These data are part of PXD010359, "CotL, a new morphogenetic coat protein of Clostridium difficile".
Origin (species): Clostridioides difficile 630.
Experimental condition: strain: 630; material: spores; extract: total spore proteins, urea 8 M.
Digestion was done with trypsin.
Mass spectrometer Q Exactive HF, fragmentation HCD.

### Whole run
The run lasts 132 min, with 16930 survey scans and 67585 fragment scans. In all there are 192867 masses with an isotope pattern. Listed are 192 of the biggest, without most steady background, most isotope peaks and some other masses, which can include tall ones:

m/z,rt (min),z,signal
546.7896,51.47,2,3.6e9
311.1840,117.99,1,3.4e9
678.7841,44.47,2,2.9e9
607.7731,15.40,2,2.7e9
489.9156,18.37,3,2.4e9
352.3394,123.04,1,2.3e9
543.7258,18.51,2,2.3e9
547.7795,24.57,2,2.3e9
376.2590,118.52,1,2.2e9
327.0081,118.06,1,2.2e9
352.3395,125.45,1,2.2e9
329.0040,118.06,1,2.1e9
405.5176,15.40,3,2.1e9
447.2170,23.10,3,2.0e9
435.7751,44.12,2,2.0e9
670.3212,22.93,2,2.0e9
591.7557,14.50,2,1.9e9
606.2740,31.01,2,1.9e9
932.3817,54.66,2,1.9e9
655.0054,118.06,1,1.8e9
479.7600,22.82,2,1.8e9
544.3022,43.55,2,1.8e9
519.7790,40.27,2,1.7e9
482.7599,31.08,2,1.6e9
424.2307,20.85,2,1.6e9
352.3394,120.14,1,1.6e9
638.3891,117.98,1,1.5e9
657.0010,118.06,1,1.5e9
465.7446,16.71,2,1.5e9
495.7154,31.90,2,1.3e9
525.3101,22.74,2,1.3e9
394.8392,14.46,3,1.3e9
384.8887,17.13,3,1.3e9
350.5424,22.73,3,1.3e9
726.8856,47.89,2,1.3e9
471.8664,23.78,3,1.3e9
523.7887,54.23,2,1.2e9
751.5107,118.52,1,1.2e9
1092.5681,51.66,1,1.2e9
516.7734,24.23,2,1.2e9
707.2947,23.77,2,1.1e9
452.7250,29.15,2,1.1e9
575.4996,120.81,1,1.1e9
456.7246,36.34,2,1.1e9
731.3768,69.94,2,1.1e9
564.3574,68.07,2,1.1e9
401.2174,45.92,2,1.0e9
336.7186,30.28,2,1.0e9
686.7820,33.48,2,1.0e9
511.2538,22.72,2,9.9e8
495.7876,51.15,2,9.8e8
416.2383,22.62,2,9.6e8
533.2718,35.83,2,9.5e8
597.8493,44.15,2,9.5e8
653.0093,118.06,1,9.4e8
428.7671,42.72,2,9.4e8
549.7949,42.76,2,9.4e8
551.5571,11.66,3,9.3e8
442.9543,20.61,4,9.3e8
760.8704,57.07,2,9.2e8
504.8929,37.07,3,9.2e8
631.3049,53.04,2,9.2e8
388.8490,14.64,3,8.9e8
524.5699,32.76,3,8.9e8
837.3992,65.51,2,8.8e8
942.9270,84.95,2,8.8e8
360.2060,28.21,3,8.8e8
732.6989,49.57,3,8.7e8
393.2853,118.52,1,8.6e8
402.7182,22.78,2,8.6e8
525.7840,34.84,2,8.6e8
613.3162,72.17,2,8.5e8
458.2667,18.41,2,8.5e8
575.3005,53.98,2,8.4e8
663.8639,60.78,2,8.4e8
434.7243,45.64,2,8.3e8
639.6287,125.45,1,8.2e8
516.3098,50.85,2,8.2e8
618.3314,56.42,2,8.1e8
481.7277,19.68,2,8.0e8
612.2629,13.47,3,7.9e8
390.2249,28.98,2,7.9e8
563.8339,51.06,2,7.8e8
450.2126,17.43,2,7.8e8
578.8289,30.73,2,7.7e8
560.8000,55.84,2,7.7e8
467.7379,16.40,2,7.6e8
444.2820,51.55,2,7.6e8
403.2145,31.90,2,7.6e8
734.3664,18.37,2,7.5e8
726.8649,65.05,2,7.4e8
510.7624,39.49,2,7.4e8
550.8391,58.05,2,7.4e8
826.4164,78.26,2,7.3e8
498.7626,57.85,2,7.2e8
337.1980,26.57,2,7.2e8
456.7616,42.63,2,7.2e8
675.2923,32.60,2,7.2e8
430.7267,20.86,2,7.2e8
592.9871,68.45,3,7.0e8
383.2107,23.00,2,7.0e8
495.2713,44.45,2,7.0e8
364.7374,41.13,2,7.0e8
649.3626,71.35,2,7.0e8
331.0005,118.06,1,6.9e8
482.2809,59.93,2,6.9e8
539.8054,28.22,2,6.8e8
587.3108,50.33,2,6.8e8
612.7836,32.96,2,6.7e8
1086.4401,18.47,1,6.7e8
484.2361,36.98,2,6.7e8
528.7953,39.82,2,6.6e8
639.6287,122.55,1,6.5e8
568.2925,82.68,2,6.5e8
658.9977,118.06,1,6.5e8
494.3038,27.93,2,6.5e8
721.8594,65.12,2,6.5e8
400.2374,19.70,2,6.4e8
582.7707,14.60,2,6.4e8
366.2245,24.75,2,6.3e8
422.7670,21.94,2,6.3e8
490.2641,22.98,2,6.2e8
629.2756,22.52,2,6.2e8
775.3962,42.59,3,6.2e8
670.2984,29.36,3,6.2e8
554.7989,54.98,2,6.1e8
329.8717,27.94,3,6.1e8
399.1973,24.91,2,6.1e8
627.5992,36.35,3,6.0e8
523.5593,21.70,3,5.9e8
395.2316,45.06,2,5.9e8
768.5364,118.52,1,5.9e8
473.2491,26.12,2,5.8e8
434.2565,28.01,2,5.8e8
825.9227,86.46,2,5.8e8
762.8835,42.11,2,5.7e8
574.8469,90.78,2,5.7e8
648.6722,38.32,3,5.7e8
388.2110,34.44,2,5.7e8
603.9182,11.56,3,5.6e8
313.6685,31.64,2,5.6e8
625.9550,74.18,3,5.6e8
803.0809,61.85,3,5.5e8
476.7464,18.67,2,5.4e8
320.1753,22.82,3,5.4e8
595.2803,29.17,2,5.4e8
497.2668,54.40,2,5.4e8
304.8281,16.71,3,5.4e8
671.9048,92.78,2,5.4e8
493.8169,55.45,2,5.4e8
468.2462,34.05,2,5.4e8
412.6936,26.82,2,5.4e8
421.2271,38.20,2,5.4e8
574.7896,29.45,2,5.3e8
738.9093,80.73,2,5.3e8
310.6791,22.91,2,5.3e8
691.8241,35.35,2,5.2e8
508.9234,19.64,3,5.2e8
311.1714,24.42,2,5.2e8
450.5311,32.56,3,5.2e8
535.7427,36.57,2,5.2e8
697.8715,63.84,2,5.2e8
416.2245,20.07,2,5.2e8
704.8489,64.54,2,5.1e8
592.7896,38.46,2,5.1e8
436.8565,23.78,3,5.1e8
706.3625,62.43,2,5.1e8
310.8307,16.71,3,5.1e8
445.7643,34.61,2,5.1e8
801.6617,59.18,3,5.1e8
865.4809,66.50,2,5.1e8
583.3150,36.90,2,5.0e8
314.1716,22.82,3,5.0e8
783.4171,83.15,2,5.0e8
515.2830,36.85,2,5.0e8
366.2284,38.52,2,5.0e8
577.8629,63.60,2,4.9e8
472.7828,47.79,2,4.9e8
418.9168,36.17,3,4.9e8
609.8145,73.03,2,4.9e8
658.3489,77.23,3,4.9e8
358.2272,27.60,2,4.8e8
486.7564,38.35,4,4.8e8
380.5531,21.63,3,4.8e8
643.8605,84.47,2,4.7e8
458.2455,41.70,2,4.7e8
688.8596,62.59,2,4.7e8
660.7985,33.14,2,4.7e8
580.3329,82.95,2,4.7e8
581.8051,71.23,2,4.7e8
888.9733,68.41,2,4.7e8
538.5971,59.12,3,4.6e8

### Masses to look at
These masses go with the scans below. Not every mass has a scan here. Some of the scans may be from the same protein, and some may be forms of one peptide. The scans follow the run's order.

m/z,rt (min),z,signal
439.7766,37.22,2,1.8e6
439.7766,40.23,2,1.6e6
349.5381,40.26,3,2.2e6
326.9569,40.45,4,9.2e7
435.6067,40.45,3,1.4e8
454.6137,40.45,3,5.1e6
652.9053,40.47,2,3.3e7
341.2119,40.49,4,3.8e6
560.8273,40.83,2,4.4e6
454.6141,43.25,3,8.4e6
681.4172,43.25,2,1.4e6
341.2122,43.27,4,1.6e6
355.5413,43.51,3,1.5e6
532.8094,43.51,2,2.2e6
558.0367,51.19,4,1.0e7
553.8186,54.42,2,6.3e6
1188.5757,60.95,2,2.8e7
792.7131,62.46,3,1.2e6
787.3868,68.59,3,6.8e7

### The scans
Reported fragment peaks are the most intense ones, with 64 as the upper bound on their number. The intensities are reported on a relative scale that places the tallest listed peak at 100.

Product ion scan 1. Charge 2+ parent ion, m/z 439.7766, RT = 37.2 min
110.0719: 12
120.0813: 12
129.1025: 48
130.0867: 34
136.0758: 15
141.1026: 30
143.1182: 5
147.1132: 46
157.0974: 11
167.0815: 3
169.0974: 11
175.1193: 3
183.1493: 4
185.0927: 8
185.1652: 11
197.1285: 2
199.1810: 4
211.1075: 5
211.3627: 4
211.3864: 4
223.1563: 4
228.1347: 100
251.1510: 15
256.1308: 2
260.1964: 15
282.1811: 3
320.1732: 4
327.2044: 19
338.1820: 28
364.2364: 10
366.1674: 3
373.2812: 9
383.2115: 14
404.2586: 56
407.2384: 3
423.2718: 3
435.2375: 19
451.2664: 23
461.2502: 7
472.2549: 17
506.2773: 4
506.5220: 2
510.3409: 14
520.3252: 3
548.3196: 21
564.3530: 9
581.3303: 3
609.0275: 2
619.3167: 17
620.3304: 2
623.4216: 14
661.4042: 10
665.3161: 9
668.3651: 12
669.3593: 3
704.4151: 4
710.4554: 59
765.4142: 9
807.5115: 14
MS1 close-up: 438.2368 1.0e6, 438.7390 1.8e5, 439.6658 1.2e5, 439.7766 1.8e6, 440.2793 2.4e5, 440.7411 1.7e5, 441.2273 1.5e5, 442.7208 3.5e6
Peak identities:
mz,ion
228.1347,a(3)
710.4554,y(6)
404.2586,y(7)++
129.1025,y(1)-H2O
147.1132,y(1)
130.0867,y(1)-NH3
141.1026,a(2)
338.1820,internal-SLH
451.2664,internal-SLHI
548.3196,internal-PSLHI
435.2375,internal-PSLH
251.1510,internal-LH
260.1964,y(2)
807.5115,y(7)
623.4216,y(5)
510.3409,y(4)
110.0719,Imm-H
169.0974,b(2)
157.0974,internal-PS-CO
364.2364,internal-LHI
661.4042,internal-PSLHII
373.2812,y(3)
185.0927,internal-PS
223.1563,internal-LH-CO
506.2773,b(5)
320.1732,internal-SLH-H2O
167.0815,internal-PS-H2O
256.1308,b(3)
Likeliest peptide: APSLHIIK, 0.99
From: Stage IV sporulation protein A (spoIVA, Q182W3)

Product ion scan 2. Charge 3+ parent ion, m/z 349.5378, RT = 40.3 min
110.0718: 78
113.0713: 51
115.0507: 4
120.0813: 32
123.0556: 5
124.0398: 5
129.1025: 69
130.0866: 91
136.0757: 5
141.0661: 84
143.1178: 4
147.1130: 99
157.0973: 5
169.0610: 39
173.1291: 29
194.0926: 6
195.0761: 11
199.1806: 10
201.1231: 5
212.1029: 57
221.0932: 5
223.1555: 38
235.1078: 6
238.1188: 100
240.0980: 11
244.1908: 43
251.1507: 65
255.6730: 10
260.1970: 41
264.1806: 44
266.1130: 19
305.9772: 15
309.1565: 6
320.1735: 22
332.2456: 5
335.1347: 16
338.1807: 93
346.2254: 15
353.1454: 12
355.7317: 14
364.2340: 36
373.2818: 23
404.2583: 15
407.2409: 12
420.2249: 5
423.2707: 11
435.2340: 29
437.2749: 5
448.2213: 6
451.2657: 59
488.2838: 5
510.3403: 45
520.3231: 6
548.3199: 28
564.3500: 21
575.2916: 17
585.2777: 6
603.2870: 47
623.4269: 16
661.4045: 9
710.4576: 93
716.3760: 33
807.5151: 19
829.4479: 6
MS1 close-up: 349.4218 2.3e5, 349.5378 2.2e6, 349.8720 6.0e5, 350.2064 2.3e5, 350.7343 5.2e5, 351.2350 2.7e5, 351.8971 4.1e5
Relative to scan 1, this peptide measures about 168.05 Da heavier. Recurring here: scan 1's y(1), y(2), y(3), y(4), y(5), y(6), y(7) and y(7)++.
Peak identities:
mz,ion
147.1130,y(1)
338.1807,internal-SLH
710.4576,y(6)
130.0866,y(1)-NH3
141.0661,a(2)
110.0718,Imm-H
129.1025,y(1)-H2O
251.1507,internal-LH
451.2657,internal-SLHI
212.1029,a(3)
510.3403,y(4)
260.1970,y(2)
169.0610,b(2)
223.1555,internal-LH-CO
364.2340,internal-LHI
435.2340,internal-PSLH
173.1291,internal-SL-CO
548.3199,internal-PSLHI
373.2818,y(3)
320.1735,internal-SLH-H2O
266.1130,internal-N(-nh3)AP
807.5151,y(7)
623.4269,y(5)
404.2583,y(7)++
355.7317,y(6)++
353.1454,internal-N(-nh3)APS
240.0980,b(3)
255.6730,y(4)++
661.4045,internal-PSLHII
488.2838,y(9)++
201.1231,internal-SL
Likeliest peptide: AN(-nh3)APSLHIIK, 0.75
From: Stage IV sporulation protein A (spoIVA, Q182W3), if the peptide is right

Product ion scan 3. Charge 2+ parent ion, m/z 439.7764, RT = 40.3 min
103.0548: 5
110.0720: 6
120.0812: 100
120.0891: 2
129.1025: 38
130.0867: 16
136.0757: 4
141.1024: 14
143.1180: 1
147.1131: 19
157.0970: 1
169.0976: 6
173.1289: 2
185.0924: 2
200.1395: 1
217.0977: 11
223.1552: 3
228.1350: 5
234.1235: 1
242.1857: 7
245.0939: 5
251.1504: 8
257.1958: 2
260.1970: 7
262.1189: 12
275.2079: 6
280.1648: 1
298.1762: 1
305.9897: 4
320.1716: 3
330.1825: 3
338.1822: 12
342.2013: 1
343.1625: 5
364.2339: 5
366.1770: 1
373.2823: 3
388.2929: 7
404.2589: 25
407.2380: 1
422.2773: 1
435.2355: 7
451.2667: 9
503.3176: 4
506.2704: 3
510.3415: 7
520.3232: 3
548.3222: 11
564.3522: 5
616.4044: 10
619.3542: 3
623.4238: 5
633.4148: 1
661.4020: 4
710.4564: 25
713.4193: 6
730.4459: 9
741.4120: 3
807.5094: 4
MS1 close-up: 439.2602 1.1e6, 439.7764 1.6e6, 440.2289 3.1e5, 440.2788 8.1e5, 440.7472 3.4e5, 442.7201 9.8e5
The same precursor as scan 1, but 3 min later. Shared peaks include scan 1's y(1), y(2), y(3), y(4), y(5), y(6), y(7) and y(7)++.
Peak identities:
mz,ion
129.1025,y(1)-H2O
404.2589,y(7)++
710.4564,y(6)
147.1131,y(1)
130.0867,y(1)-NH3
141.1024,a(2)
338.1822,internal-SLH
548.3222,internal-PSLHI
451.2667,internal-SLHI
435.2355,internal-PSLH
242.1857,y(2)-H2O
510.3415,y(4)
260.1970,y(2)
110.0720,Imm-H
169.0976,b(2)
623.4238,y(5)
364.2339,internal-LHI
228.1350,a(3)
661.4020,internal-PSLHII
807.5094,y(7)
373.2823,y(3)
619.3542,b(6)
506.2704,b(5)
320.1716,internal-SLH-H2O
280.1648,internal-PSL-H2O
298.1762,internal-PSL
Likeliest peptide: APSLHIIK, 0.99
From: Stage IV sporulation protein A (spoIVA, Q182W3)

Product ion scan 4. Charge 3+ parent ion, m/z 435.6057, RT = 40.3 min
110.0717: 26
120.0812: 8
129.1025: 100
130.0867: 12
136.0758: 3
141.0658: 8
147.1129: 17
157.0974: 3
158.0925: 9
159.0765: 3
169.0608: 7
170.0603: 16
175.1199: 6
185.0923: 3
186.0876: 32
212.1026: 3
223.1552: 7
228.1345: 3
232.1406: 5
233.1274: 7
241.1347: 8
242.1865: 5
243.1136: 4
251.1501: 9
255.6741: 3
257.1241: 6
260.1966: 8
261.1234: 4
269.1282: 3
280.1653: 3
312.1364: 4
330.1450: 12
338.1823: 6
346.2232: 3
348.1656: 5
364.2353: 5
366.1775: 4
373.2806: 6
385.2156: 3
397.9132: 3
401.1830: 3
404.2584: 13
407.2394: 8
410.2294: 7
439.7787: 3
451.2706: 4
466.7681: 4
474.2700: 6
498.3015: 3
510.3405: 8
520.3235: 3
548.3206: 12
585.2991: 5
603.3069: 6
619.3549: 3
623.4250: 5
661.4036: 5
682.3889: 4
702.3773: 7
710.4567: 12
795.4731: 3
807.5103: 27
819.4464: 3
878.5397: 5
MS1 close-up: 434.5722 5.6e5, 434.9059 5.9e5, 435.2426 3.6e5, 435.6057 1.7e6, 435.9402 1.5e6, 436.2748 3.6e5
Relative to scan 1, this peptide measures about 426.26 Da heavier. Shared peaks include scan 1's y(1), y(2), y(3), y(4), y(5), y(6), y(7) and y(7)++. Shifted by that mass: that scan's b(3) to 682.3889 (b(7) here).
Peak identities:
mz,ion
129.1025,y(1)-H2O
807.5103,y(7)
110.0717,Imm-H
147.1129,y(1)
404.2584,y(7)++
548.3206,internal-PSLHI
710.4567,y(6)
130.0867,y(1)-NH3
510.3405,y(4)
260.1966,y(2)
373.2806,y(3)
257.1241,internal-ANA
338.1823,internal-SLH
878.5397,y(8)
364.2353,internal-LHI
242.1865,b(2)
661.4036,internal-PSLHII
623.4250,y(5)
466.7681,b(9)++
682.3889,b(7)
255.6741,y(4)++
439.7787,y(8)++
498.3015,b(5)
397.9132,y(11)+++
795.4731,b(8)
Likeliest peptide: LKANAPSLHIIK, 0.99
From: Stage IV sporulation protein A (spoIVA, Q182W3)

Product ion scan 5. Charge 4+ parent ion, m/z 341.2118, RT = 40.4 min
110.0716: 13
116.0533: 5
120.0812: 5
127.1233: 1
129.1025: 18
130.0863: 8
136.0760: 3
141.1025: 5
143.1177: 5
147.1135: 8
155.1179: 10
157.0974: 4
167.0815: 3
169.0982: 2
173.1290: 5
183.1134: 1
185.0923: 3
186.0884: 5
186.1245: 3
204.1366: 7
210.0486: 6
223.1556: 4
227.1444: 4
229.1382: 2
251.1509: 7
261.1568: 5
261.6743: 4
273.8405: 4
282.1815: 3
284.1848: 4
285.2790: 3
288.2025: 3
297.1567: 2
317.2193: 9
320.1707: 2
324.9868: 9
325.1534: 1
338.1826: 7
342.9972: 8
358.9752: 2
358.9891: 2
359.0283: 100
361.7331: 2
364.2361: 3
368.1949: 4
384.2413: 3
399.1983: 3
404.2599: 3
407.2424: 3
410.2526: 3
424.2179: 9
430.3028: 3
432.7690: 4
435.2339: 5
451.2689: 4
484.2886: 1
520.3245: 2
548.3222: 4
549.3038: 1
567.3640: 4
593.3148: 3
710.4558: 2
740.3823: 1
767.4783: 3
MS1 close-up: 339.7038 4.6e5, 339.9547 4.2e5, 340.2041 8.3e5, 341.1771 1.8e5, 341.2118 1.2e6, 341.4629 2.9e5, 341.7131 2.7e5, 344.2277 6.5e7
Peak identities: -
Likeliest peptide: no reliable match

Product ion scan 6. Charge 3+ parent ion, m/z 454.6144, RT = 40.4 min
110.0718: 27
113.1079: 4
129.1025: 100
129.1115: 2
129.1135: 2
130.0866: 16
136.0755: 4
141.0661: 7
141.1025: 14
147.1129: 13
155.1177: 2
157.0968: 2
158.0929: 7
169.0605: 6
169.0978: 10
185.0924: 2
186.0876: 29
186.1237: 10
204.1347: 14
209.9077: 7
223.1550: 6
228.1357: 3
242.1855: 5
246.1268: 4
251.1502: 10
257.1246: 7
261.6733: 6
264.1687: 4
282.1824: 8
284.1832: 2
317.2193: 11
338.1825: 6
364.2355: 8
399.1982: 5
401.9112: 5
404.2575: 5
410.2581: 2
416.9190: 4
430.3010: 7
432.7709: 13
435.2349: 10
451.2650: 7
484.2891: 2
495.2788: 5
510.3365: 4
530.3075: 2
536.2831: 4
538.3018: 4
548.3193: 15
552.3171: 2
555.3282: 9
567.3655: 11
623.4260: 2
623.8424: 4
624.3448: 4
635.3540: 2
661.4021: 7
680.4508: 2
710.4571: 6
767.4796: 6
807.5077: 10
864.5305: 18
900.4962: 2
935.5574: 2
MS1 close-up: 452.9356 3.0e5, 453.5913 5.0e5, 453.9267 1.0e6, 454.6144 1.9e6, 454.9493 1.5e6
Peak identities:
mz,ion
129.1025,y(1)-H2O
110.0718,Imm-H
130.0866,y(1)-NH3
548.3193,internal-PSLHI
141.1025,b(2)-H2O++
147.1129,y(1)
807.5077,y(7)
435.2349,internal-PSLH
555.3282,b(5)
364.2355,internal-LHI
282.1824,b(2)-NH3
661.4021,internal-PSLHII
257.1246,internal-ANA
451.2650,internal-SLHI
710.4571,y(6)
338.1825,internal-SLH
242.1855,y(2)-H2O
404.2575,y(7)++
495.2788,b(9)++
510.3365,y(4)
538.3018,b(5)-NH3
484.2891,b(4)
635.3540,b(6)-NH3
623.4260,y(5)
Likeliest peptide: (cam)-LKANAPSLHIIK, 0.45; alternatively LK(cam)ANAPSLHIIK, 0.20
Same sequence; the site is what is uncertain.
From: Stage IV sporulation protein A (spoIVA, Q182W3), if the peptide is right

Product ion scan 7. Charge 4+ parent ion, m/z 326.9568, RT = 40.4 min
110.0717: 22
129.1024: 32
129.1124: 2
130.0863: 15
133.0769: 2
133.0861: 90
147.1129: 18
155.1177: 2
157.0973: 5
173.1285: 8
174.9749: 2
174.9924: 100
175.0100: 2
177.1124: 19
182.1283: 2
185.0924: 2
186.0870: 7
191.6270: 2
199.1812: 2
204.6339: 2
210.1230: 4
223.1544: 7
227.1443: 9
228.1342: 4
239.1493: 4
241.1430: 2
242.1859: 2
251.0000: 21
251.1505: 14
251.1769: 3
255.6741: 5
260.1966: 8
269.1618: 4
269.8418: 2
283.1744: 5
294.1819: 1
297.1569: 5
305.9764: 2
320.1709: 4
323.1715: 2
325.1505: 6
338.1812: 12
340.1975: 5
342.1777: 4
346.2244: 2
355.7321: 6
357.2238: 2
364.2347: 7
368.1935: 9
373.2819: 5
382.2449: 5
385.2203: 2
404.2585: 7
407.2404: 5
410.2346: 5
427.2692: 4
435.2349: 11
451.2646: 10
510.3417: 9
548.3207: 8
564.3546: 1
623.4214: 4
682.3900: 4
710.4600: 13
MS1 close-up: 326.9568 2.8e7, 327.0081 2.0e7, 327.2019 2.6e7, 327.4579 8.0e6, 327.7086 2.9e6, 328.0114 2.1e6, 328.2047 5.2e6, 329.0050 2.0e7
The same neutral mass as scan 4, at another charge and at about the same time. The peaks in common include that scan's y(1), y(2), y(3), y(4), y(4)++, y(5), y(6) and y(7)++.
Peak identities:
mz,ion
129.1024,y(1)-H2O
110.0717,Imm-H
147.1129,y(1)
130.0863,y(1)-NH3
710.4600,y(6)
338.1812,internal-SLH
435.2349,internal-PSLH
451.2646,internal-SLHI
510.3417,y(4)
548.3207,internal-PSLHI
260.1966,y(2)
404.2585,y(7)++
364.2347,internal-LHI
355.7321,y(6)++
373.2819,y(3)
255.6741,y(4)++
320.1709,internal-SLH-H2O
427.2692,b(4)
682.3900,b(7)
623.4214,y(5)
269.8418,y(7)+++
242.1859,b(2)
385.2203,internal-KANA
241.1430,b(5)-NH3++
Likeliest peptide: LKANAPSLHIIK, 0.99
From: Stage IV sporulation protein A (spoIVA, Q182W3)

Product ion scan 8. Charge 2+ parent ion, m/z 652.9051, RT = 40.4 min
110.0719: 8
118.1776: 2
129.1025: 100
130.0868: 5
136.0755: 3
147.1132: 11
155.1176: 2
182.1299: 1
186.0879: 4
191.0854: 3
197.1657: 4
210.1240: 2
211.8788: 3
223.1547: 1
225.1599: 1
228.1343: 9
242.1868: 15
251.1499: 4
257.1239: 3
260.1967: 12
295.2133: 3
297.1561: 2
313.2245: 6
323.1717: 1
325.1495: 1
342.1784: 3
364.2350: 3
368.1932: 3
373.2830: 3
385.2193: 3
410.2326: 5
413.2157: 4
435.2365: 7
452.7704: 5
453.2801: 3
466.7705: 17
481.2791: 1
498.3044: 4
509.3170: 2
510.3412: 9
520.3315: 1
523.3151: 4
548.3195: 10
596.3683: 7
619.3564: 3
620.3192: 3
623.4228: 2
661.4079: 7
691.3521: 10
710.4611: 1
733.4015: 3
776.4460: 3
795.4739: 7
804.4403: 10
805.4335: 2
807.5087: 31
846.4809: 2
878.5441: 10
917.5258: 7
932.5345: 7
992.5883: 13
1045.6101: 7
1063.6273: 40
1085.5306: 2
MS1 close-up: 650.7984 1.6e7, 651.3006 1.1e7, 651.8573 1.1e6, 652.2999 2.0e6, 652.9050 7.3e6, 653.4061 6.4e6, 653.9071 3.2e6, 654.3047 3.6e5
The same neutral mass as scan 4, at another charge and at about the same time. The peaks in common include that scan's y(1), y(2), y(3), y(4), y(5), y(6), y(7) and y(8).
Peak identities:
mz,ion
129.1025,y(1)-H2O
1063.6273,y(10)
807.5087,y(7)
466.7705,b(9)++
242.1868,b(2)
992.5883,y(9)
260.1967,y(2)
147.1132,y(1)
548.3195,internal-PSLHI
878.5441,y(8)
510.3412,y(4)
110.0719,Imm-H
596.3683,y(11)++
932.5345,b(9)
435.2365,internal-PSLH
661.4079,internal-PSLHII
1045.6101,b(10)
795.4739,b(8)
313.2245,b(3)
130.0868,y(1)-NH3
186.0879,internal-AN
498.3044,b(5)
523.3151,b(10)++
251.1499,internal-LH
373.2830,y(3)
364.2350,internal-LHI
385.2193,internal-KANA
295.2133,b(3)-H2O
257.1239,internal-ANA
623.4228,y(5)
223.1547,internal-LH-CO
710.4611,y(6)
481.2791,b(5)-NH3
225.1599,b(2)-NH3
Likeliest peptide: LKANAPSLHIIK, 0.99
From: Stage IV sporulation protein A (spoIVA, Q182W3)

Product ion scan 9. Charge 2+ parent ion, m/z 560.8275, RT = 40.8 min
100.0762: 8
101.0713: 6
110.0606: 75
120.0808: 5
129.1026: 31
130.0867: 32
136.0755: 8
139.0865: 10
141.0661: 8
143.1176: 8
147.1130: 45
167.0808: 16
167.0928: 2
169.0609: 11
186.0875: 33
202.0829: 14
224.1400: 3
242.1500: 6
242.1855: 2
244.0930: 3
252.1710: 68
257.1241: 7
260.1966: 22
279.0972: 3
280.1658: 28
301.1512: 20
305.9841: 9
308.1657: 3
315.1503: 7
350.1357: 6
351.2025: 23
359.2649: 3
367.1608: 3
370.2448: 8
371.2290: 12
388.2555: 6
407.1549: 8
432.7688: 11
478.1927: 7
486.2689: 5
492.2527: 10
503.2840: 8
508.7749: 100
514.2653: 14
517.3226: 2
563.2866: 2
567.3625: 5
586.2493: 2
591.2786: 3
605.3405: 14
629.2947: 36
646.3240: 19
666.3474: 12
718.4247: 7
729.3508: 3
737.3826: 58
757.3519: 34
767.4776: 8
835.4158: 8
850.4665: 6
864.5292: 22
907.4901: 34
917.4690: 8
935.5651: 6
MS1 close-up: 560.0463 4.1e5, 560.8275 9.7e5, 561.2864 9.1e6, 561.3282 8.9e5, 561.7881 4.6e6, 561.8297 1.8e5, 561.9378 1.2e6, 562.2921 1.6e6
Peak identities:
mz,ion
147.1130,y(1)
186.0875,b(2)
130.0867,y(1)-NH3
129.1026,y(1)-H2O
260.1966,y(2)
864.5292,y(7)
432.7688,y(7)++
169.0609,b(2)-NH3
767.4776,y(6)
257.1241,b(3)
935.5651,y(8)
567.3625,y(4)
242.1855,y(2)-H2O
Likeliest peptide: ANAPSLH(cam)IIK, 0.75
From: Stage IV sporulation protein A (spoIVA, Q182W3), if the peptide is right

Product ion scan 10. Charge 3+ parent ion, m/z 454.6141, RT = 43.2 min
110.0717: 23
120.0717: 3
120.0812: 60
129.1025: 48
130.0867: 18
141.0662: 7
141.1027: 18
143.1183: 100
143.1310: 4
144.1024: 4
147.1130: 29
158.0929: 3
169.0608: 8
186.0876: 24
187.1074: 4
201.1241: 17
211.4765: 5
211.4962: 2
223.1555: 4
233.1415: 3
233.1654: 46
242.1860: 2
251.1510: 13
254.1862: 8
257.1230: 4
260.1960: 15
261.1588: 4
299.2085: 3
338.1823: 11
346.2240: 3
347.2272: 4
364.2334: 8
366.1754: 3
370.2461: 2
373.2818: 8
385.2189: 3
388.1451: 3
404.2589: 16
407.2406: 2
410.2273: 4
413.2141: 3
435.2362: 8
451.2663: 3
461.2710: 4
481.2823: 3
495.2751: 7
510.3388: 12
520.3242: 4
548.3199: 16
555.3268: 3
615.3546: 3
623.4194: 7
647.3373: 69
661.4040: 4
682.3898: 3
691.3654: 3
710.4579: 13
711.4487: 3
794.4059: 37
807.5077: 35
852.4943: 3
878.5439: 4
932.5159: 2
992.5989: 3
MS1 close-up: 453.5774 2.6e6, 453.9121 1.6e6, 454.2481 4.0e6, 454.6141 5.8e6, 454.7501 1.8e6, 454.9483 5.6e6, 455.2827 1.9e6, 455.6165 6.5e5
Relative to scan 7, this peptide measures about 57.02 Da heavier. Recurring here: that scan's y(1), y(2), y(3), y(4), y(5), y(6) and y(7)++. Moved by the same mass: that scan's b(2) to 299.2085.
Peak identities:
mz,ion
143.1183,a(1)
129.1025,y(1)-H2O
807.5077,y(7)
147.1130,y(1)
110.0717,Imm-H
130.0867,y(1)-NH3
141.1027,b(2)-H2O++
548.3199,internal-PSLHI
404.2589,y(7)++
260.1960,y(2)
710.4579,y(6)
510.3388,y(4)
338.1823,internal-SLH
435.2362,internal-PSLH
373.2818,y(3)
364.2334,internal-LHI
495.2751,b(9)++
623.4194,y(5)
661.4040,internal-PSLHII
257.1230,internal-ANA
878.5439,y(8)
852.4943,b(8)
451.2663,internal-SLHI
385.2189,internal-KANA
299.2085,b(2)
555.3268,b(5)
992.5989,y(9)
242.1860,y(2)-H2O
370.2461,b(3)
Likeliest peptide: (cam)-LKANAPSLHIIK, 0.50; alternatively LK(cam)ANAPSLHIIK, 0.25
Same sequence; the site is what is uncertain.
From: Stage IV sporulation protein A (spoIVA, Q182W3), if the peptide is right

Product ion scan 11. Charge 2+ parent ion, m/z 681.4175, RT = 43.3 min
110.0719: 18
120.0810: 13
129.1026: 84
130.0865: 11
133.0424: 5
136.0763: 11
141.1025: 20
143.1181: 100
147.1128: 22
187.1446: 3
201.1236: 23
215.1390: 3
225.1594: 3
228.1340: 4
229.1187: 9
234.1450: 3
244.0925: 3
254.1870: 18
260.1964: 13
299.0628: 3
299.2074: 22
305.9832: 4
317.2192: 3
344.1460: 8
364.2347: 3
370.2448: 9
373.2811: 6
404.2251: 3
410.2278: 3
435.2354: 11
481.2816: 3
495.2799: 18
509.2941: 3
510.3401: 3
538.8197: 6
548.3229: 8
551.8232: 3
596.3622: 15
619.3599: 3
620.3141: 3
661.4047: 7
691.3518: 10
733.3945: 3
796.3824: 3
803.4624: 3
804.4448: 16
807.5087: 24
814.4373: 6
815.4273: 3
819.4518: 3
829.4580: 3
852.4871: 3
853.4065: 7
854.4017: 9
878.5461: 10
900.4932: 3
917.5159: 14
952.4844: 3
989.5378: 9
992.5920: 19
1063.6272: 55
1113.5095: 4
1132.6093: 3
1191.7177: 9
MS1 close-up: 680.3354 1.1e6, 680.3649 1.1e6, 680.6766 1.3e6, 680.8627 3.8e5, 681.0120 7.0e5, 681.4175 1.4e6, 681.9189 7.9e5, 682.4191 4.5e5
Compared with scan 7, the neutral mass is about 57.02 Da heavier. Shared peaks include that scan's y(1), y(2), y(3) and y(4). Shifted by that mass: that scan's b(2) to 299.2074.
Peak identities:
mz,ion
143.1181,a(1)
129.1026,y(1)-H2O
1063.6272,y(10)
807.5087,y(7)
201.1236,internal-SL
147.1128,y(1)
299.2074,b(2)
992.5920,y(9)
110.0719,Imm-H
495.2799,b(9)++
596.3622,y(11)++
260.1964,y(2)
435.2354,internal-PSLH
130.0865,y(1)-NH3
878.5461,y(8)
1191.7177,y(11)
370.2448,b(3)
548.3229,internal-PSLHI
661.4047,internal-PSLHII
373.2811,y(3)
510.3401,y(4)
852.4871,b(8)
551.8232,b(10)++
364.2347,internal-LHI
Likeliest peptide: (cam)-LKANAPSLHIIK, 0.85
From: Stage IV sporulation protein A (spoIVA, Q182W3)

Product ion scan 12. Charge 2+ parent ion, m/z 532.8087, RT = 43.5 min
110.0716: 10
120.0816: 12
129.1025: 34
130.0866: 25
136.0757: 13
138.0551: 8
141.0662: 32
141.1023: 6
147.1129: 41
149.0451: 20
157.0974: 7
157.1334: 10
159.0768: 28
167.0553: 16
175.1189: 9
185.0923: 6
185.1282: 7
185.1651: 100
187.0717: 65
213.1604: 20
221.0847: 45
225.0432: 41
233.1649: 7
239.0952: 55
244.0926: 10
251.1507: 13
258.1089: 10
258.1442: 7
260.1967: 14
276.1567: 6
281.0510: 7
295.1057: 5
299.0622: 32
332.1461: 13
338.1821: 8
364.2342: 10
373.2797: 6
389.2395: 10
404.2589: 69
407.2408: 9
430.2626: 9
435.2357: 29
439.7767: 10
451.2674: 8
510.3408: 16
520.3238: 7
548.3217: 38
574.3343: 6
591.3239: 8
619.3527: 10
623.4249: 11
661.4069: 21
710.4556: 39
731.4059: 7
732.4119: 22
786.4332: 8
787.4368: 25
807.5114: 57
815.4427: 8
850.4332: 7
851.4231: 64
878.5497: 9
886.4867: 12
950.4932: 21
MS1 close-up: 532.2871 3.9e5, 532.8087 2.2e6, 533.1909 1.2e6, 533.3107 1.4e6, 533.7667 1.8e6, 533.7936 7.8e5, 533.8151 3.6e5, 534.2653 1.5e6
Against scan 1, this peptide measures about 186.06 Da heavier. The peaks in common include scan 1's y(1), y(2), y(3), y(4), y(5), y(6), y(7) and y(7)++.
Peak identities:
mz,ion
404.2589,y(7)++
187.0717,b(2)
807.5114,y(7)
147.1129,y(1)
710.4556,y(6)
548.3217,internal-PSLHI
129.1025,y(1)-H2O
435.2357,internal-PSLH
159.0768,a(2)
130.0866,y(1)-NH3
661.4069,internal-PSLHII
510.3408,y(4)
260.1967,y(2)
623.4249,y(5)
258.1089,b(3)
364.2342,internal-LHI
110.0716,Imm-H
439.7767,y(8)++
878.5497,y(8)
338.1821,internal-SLH
451.2674,internal-SLHI
373.2797,y(3)
Likeliest peptide: AN(deam)APSLHIIK, 0.98
From: Stage IV sporulation protein A (spoIVA, Q182W3)

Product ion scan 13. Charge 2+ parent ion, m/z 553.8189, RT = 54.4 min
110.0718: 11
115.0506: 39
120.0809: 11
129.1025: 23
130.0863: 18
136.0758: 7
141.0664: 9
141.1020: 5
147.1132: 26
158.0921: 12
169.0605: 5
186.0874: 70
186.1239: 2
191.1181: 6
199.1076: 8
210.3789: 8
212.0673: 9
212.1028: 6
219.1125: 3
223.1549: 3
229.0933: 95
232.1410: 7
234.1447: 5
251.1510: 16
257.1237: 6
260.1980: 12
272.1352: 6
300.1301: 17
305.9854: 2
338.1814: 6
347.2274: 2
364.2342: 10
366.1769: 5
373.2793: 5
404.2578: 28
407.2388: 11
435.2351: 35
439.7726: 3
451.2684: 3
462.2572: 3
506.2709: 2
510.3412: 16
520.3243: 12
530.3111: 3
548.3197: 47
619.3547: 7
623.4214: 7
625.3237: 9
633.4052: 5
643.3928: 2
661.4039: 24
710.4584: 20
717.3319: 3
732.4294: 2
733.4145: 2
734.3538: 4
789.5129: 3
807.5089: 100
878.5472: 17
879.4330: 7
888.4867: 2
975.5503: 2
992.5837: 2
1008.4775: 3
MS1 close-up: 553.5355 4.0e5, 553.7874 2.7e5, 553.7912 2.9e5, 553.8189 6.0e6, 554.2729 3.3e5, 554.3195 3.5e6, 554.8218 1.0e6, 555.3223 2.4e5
Against scan 12, the neutral mass is about 42.02 Da heavier. The peaks in common include scan 12's y(3), y(4), y(5), y(6), y(7), y(7)++, y(8) and y(8)++. Shifted by that mass: that scan's b(2) to 229.0933, b(3) to 300.1301.
Peak identities:
mz,ion
807.5089,y(7)
229.0933,b(2)
186.0874,internal-NA
548.3197,internal-PSLHI
115.0506,b(1)
435.2351,internal-PSLH
404.2578,y(7)++
147.1132,y(1)
661.4039,internal-PSLHII
129.1025,y(1)-H2O
710.4584,y(6)
130.0863,y(1)-NH3
878.5472,y(8)
300.1301,b(3)
510.3412,y(4)
251.1510,internal-LH
158.0921,internal-NA-CO
260.1980,y(2)
110.0718,Imm-H
364.2342,internal-LHI
212.0673,b(2)-NH3
623.4214,y(5)
338.1814,internal-SLH
272.1352,a(3)
373.2793,y(3)
734.3538,b(7)
789.5129,y(7)-H2O
451.2684,internal-SLHI
223.1549,internal-LH-CO
717.3319,b(7)-NH3
439.7726,y(8)++
975.5503,y(9)-NH3
992.5837,y(9)
Likeliest peptide: (carb)-ANAPSLHIIK, 0.70
From: Stage IV sporulation protein A (spoIVA, Q182W3), if the peptide is right

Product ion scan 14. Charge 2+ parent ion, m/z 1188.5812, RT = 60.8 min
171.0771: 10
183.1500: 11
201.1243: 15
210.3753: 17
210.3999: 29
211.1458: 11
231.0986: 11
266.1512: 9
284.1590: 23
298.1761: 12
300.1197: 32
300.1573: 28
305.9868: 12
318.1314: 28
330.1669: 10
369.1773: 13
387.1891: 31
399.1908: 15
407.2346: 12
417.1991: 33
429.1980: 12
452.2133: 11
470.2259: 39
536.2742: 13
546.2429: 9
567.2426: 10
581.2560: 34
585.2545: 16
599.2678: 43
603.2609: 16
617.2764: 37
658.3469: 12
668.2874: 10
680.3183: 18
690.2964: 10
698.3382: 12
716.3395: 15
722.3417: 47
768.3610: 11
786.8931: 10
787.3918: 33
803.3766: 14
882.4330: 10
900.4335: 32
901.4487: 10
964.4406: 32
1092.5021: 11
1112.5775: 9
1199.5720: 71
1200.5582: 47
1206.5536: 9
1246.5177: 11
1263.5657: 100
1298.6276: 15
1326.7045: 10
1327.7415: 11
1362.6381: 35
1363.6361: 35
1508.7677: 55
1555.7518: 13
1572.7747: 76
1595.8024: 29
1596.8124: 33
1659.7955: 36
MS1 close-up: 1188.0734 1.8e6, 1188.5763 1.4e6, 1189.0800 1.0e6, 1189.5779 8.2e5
Peak identities:
mz,ion
1263.5657,y(11)
1572.7747,y(14)
1199.5720,y(11)-CH4SO
1508.7677,y(14)-CH4SO
722.3417,y(6)
599.2678,b(6)-H2O
470.2259,b(5)-H2O
617.2764,b(6)
1659.7955,y(15)
1363.6361,y(12) iso1
1362.6381,y(12)
787.3918,y(14)++ iso1
417.1991,internal-DIST
1596.8124,y(15)-CH4SO iso1
900.4335,b(9)
300.1197,internal-STE-H2O
964.4406,y(8)
387.1891,b(4)
1595.8024,y(15)-CH4SO
300.1573,b(3)
318.1314,internal-STE
284.1590,internal-VSP
201.1243,internal-IS
716.3395,b(7)
803.3766,b(8)
536.2742,y(4)
1555.7518,y(14)-NH3
369.1773,b(4)-H2O
698.3382,b(7)-H2O
298.1761,internal-SPI
658.3469,y(6)-CH4SO
407.2346,y(3)
231.0986,internal-TE
183.1500,internal-PI-CO
211.1458,internal-PI
1246.5177,y(11)-NH3
1092.5021,y(9)
882.4330,b(9)-H2O
330.1669,internal-TEV
786.8931,y(14)++
266.1512,internal-VSP-H2O
1112.5775,b(11)
1206.5536,y(10)
Likeliest peptide: ADISTEVSPIVGNQNQGEEM(ox)IK isolated at M+1, 0.99
From: Stage IV sporulation protein A (spoIVA, Q182W3)

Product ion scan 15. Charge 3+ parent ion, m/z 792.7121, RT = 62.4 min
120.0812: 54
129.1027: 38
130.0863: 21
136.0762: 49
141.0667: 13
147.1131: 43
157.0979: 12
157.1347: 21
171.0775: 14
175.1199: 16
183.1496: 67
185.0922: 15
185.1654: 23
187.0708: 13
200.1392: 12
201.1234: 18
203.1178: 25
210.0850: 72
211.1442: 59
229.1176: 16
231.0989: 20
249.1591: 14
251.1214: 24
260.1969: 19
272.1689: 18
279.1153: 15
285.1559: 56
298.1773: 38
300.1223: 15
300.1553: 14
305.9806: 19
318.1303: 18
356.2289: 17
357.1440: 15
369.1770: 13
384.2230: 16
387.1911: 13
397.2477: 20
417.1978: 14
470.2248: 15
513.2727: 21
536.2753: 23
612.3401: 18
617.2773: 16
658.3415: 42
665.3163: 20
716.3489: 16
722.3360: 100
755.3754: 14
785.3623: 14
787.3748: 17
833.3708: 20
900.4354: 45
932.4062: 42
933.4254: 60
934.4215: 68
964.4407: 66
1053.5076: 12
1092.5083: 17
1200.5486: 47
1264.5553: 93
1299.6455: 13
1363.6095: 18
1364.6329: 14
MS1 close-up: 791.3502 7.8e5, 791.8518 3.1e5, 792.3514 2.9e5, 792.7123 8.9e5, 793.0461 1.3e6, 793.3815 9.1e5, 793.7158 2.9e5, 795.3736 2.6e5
Peak identities:
mz,ion
722.3360,y(6)
1264.5553,y(11)
964.4407,y(8)
1200.5486,y(11)-CH4SO
900.4354,b(9)
147.1131,y(1)
658.3415,y(6)-CH4SO
129.1027,y(1)-H2O
298.1773,internal-SPI
536.2753,y(4)
130.0863,y(1)-NH3
665.3163,y(5)
397.2477,internal-VSPI
833.3708,y(7)-NH3
260.1969,y(2)
318.1303,internal-STE
1363.6095,y(12)
1092.5083,y(9)
787.3748,y(14)++
716.3489,b(7)
617.2773,b(6)
470.2248,b(5)-H2O
417.1978,internal-DIST
785.3623,b(8)-H2O
300.1553,b(3)
369.1770,b(4)-H2O
387.1911,b(4)
187.0708,b(2)
Likeliest peptide: ADISTEVSPIVGN(deam)QNQGEEM(ox)IK, 0.90; alternatively ADISTEVSPIVGNQ(deam)NQGEEM(ox)IK, 0.05
Same sequence; the site is what is uncertain.
From: Stage IV sporulation protein A (spoIVA, Q182W3)

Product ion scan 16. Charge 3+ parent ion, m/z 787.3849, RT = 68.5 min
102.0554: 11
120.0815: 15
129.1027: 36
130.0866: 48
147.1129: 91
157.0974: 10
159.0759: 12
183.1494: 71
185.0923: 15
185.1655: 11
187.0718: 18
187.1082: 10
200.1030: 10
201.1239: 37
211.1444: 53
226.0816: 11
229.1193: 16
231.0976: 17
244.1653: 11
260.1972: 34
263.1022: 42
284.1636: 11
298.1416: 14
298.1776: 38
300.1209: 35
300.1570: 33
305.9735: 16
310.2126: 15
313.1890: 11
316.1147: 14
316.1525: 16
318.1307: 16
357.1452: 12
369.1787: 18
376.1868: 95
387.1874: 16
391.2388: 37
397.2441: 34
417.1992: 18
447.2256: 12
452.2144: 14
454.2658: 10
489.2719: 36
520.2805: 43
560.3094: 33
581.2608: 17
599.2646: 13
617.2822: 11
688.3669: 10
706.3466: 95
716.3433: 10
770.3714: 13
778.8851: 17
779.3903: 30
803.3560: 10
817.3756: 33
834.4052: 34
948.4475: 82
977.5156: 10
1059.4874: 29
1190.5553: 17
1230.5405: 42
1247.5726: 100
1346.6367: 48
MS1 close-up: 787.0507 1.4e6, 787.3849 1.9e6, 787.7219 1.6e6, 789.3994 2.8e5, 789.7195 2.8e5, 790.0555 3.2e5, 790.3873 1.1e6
Peak identities:
mz,ion
1247.5726,y(11)
706.3466,y(6)
147.1129,y(1)
948.4475,y(8)
183.1494,internal-PI-CO
211.1444,internal-PI
130.0866,y(1)-NH3
1346.6367,y(12)
520.2805,y(4)
1230.5405,y(11)-NH3
298.1776,internal-SPI
201.1239,internal-IS
391.2388,y(3)
129.1027,y(1)-H2O
300.1209,internal-STE-H2O
834.4052,y(7)
397.2441,internal-VSPI
260.1972,y(2)
300.1570,b(3)
817.3756,y(7)-NH3
779.3903,y(14)++ iso1
1059.4874,y(9)-NH3
187.0718,b(2)
417.1992,internal-DIST
369.1787,b(4)-H2O
1190.5553,y(10)
231.0976,internal-TE
778.8851,y(14)++
316.1525,internal-DIS
229.1193,internal-DI
318.1307,internal-STE
387.1874,b(4)
310.2126,internal-PIV
185.0923,internal-SP
316.1147,internal-GEE
298.1416,internal-DIS-H2O
770.3714,y(14)-NH3++
599.2646,b(6)-H2O
159.0759,a(2)
284.1636,internal-VSP
617.2822,b(6)
102.0554,Imm-E
157.0974,internal-VG
187.1082,internal-VS
716.3433,b(7)
Likeliest peptide: ADISTEVSPIVGNQNQGEEMIK isolated at M+1, 0.99
From: Stage IV sporulation protein A (spoIVA, Q182W3)

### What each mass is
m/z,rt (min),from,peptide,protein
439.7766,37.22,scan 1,APSLHIIK,spoIVA
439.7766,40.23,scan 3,APSLHIIK,spoIVA
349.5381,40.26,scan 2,AN(-nh3)APSLHIIK (uncertain),"spoIVA, if the peptide is right"
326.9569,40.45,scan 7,LKANAPSLHIIK,spoIVA
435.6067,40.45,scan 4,LKANAPSLHIIK,spoIVA
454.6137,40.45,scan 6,(cam)-LKANAPSLHIIK (only a guess),"spoIVA, if the peptide is right"
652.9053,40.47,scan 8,LKANAPSLHIIK,spoIVA
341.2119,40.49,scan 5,no label,-
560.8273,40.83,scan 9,ANAPSLH(cam)IIK (uncertain),"spoIVA, if the peptide is right"
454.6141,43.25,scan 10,(cam)-LKANAPSLHIIK (uncertain),"spoIVA, if the peptide is right"
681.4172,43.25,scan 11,(cam)-LKANAPSLHIIK,spoIVA
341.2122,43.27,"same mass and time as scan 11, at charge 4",(cam)-LKANAPSLHIIK,spoIVA
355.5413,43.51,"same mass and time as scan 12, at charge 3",AN(deam)APSLHIIK,spoIVA
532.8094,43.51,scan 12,AN(deam)APSLHIIK,spoIVA
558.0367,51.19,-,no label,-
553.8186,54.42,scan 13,(carb)-ANAPSLHIIK (uncertain),"spoIVA, if the peptide is right"
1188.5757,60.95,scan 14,ADISTEVSPIVGNQNQGEEM(ox)IK isolated at M+1,spoIVA
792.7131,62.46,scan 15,ADISTEVSPIVGN(deam)QNQGEEM(ox)IK (site uncertain),spoIVA
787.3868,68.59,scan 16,ADISTEVSPIVGNQNQGEEMIK isolated at M+1,spoIVA

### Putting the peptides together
- Scans 1, 3, 4, 7, 8, 11, 12, 14, 15 and 16: 4 peptides of Stage IV sporulation protein A (spoIVA, Q182W3). These scans cover residues 392-425 of its 491 residues. Scans 2, 6, 9, 10 and 13 may belong here too.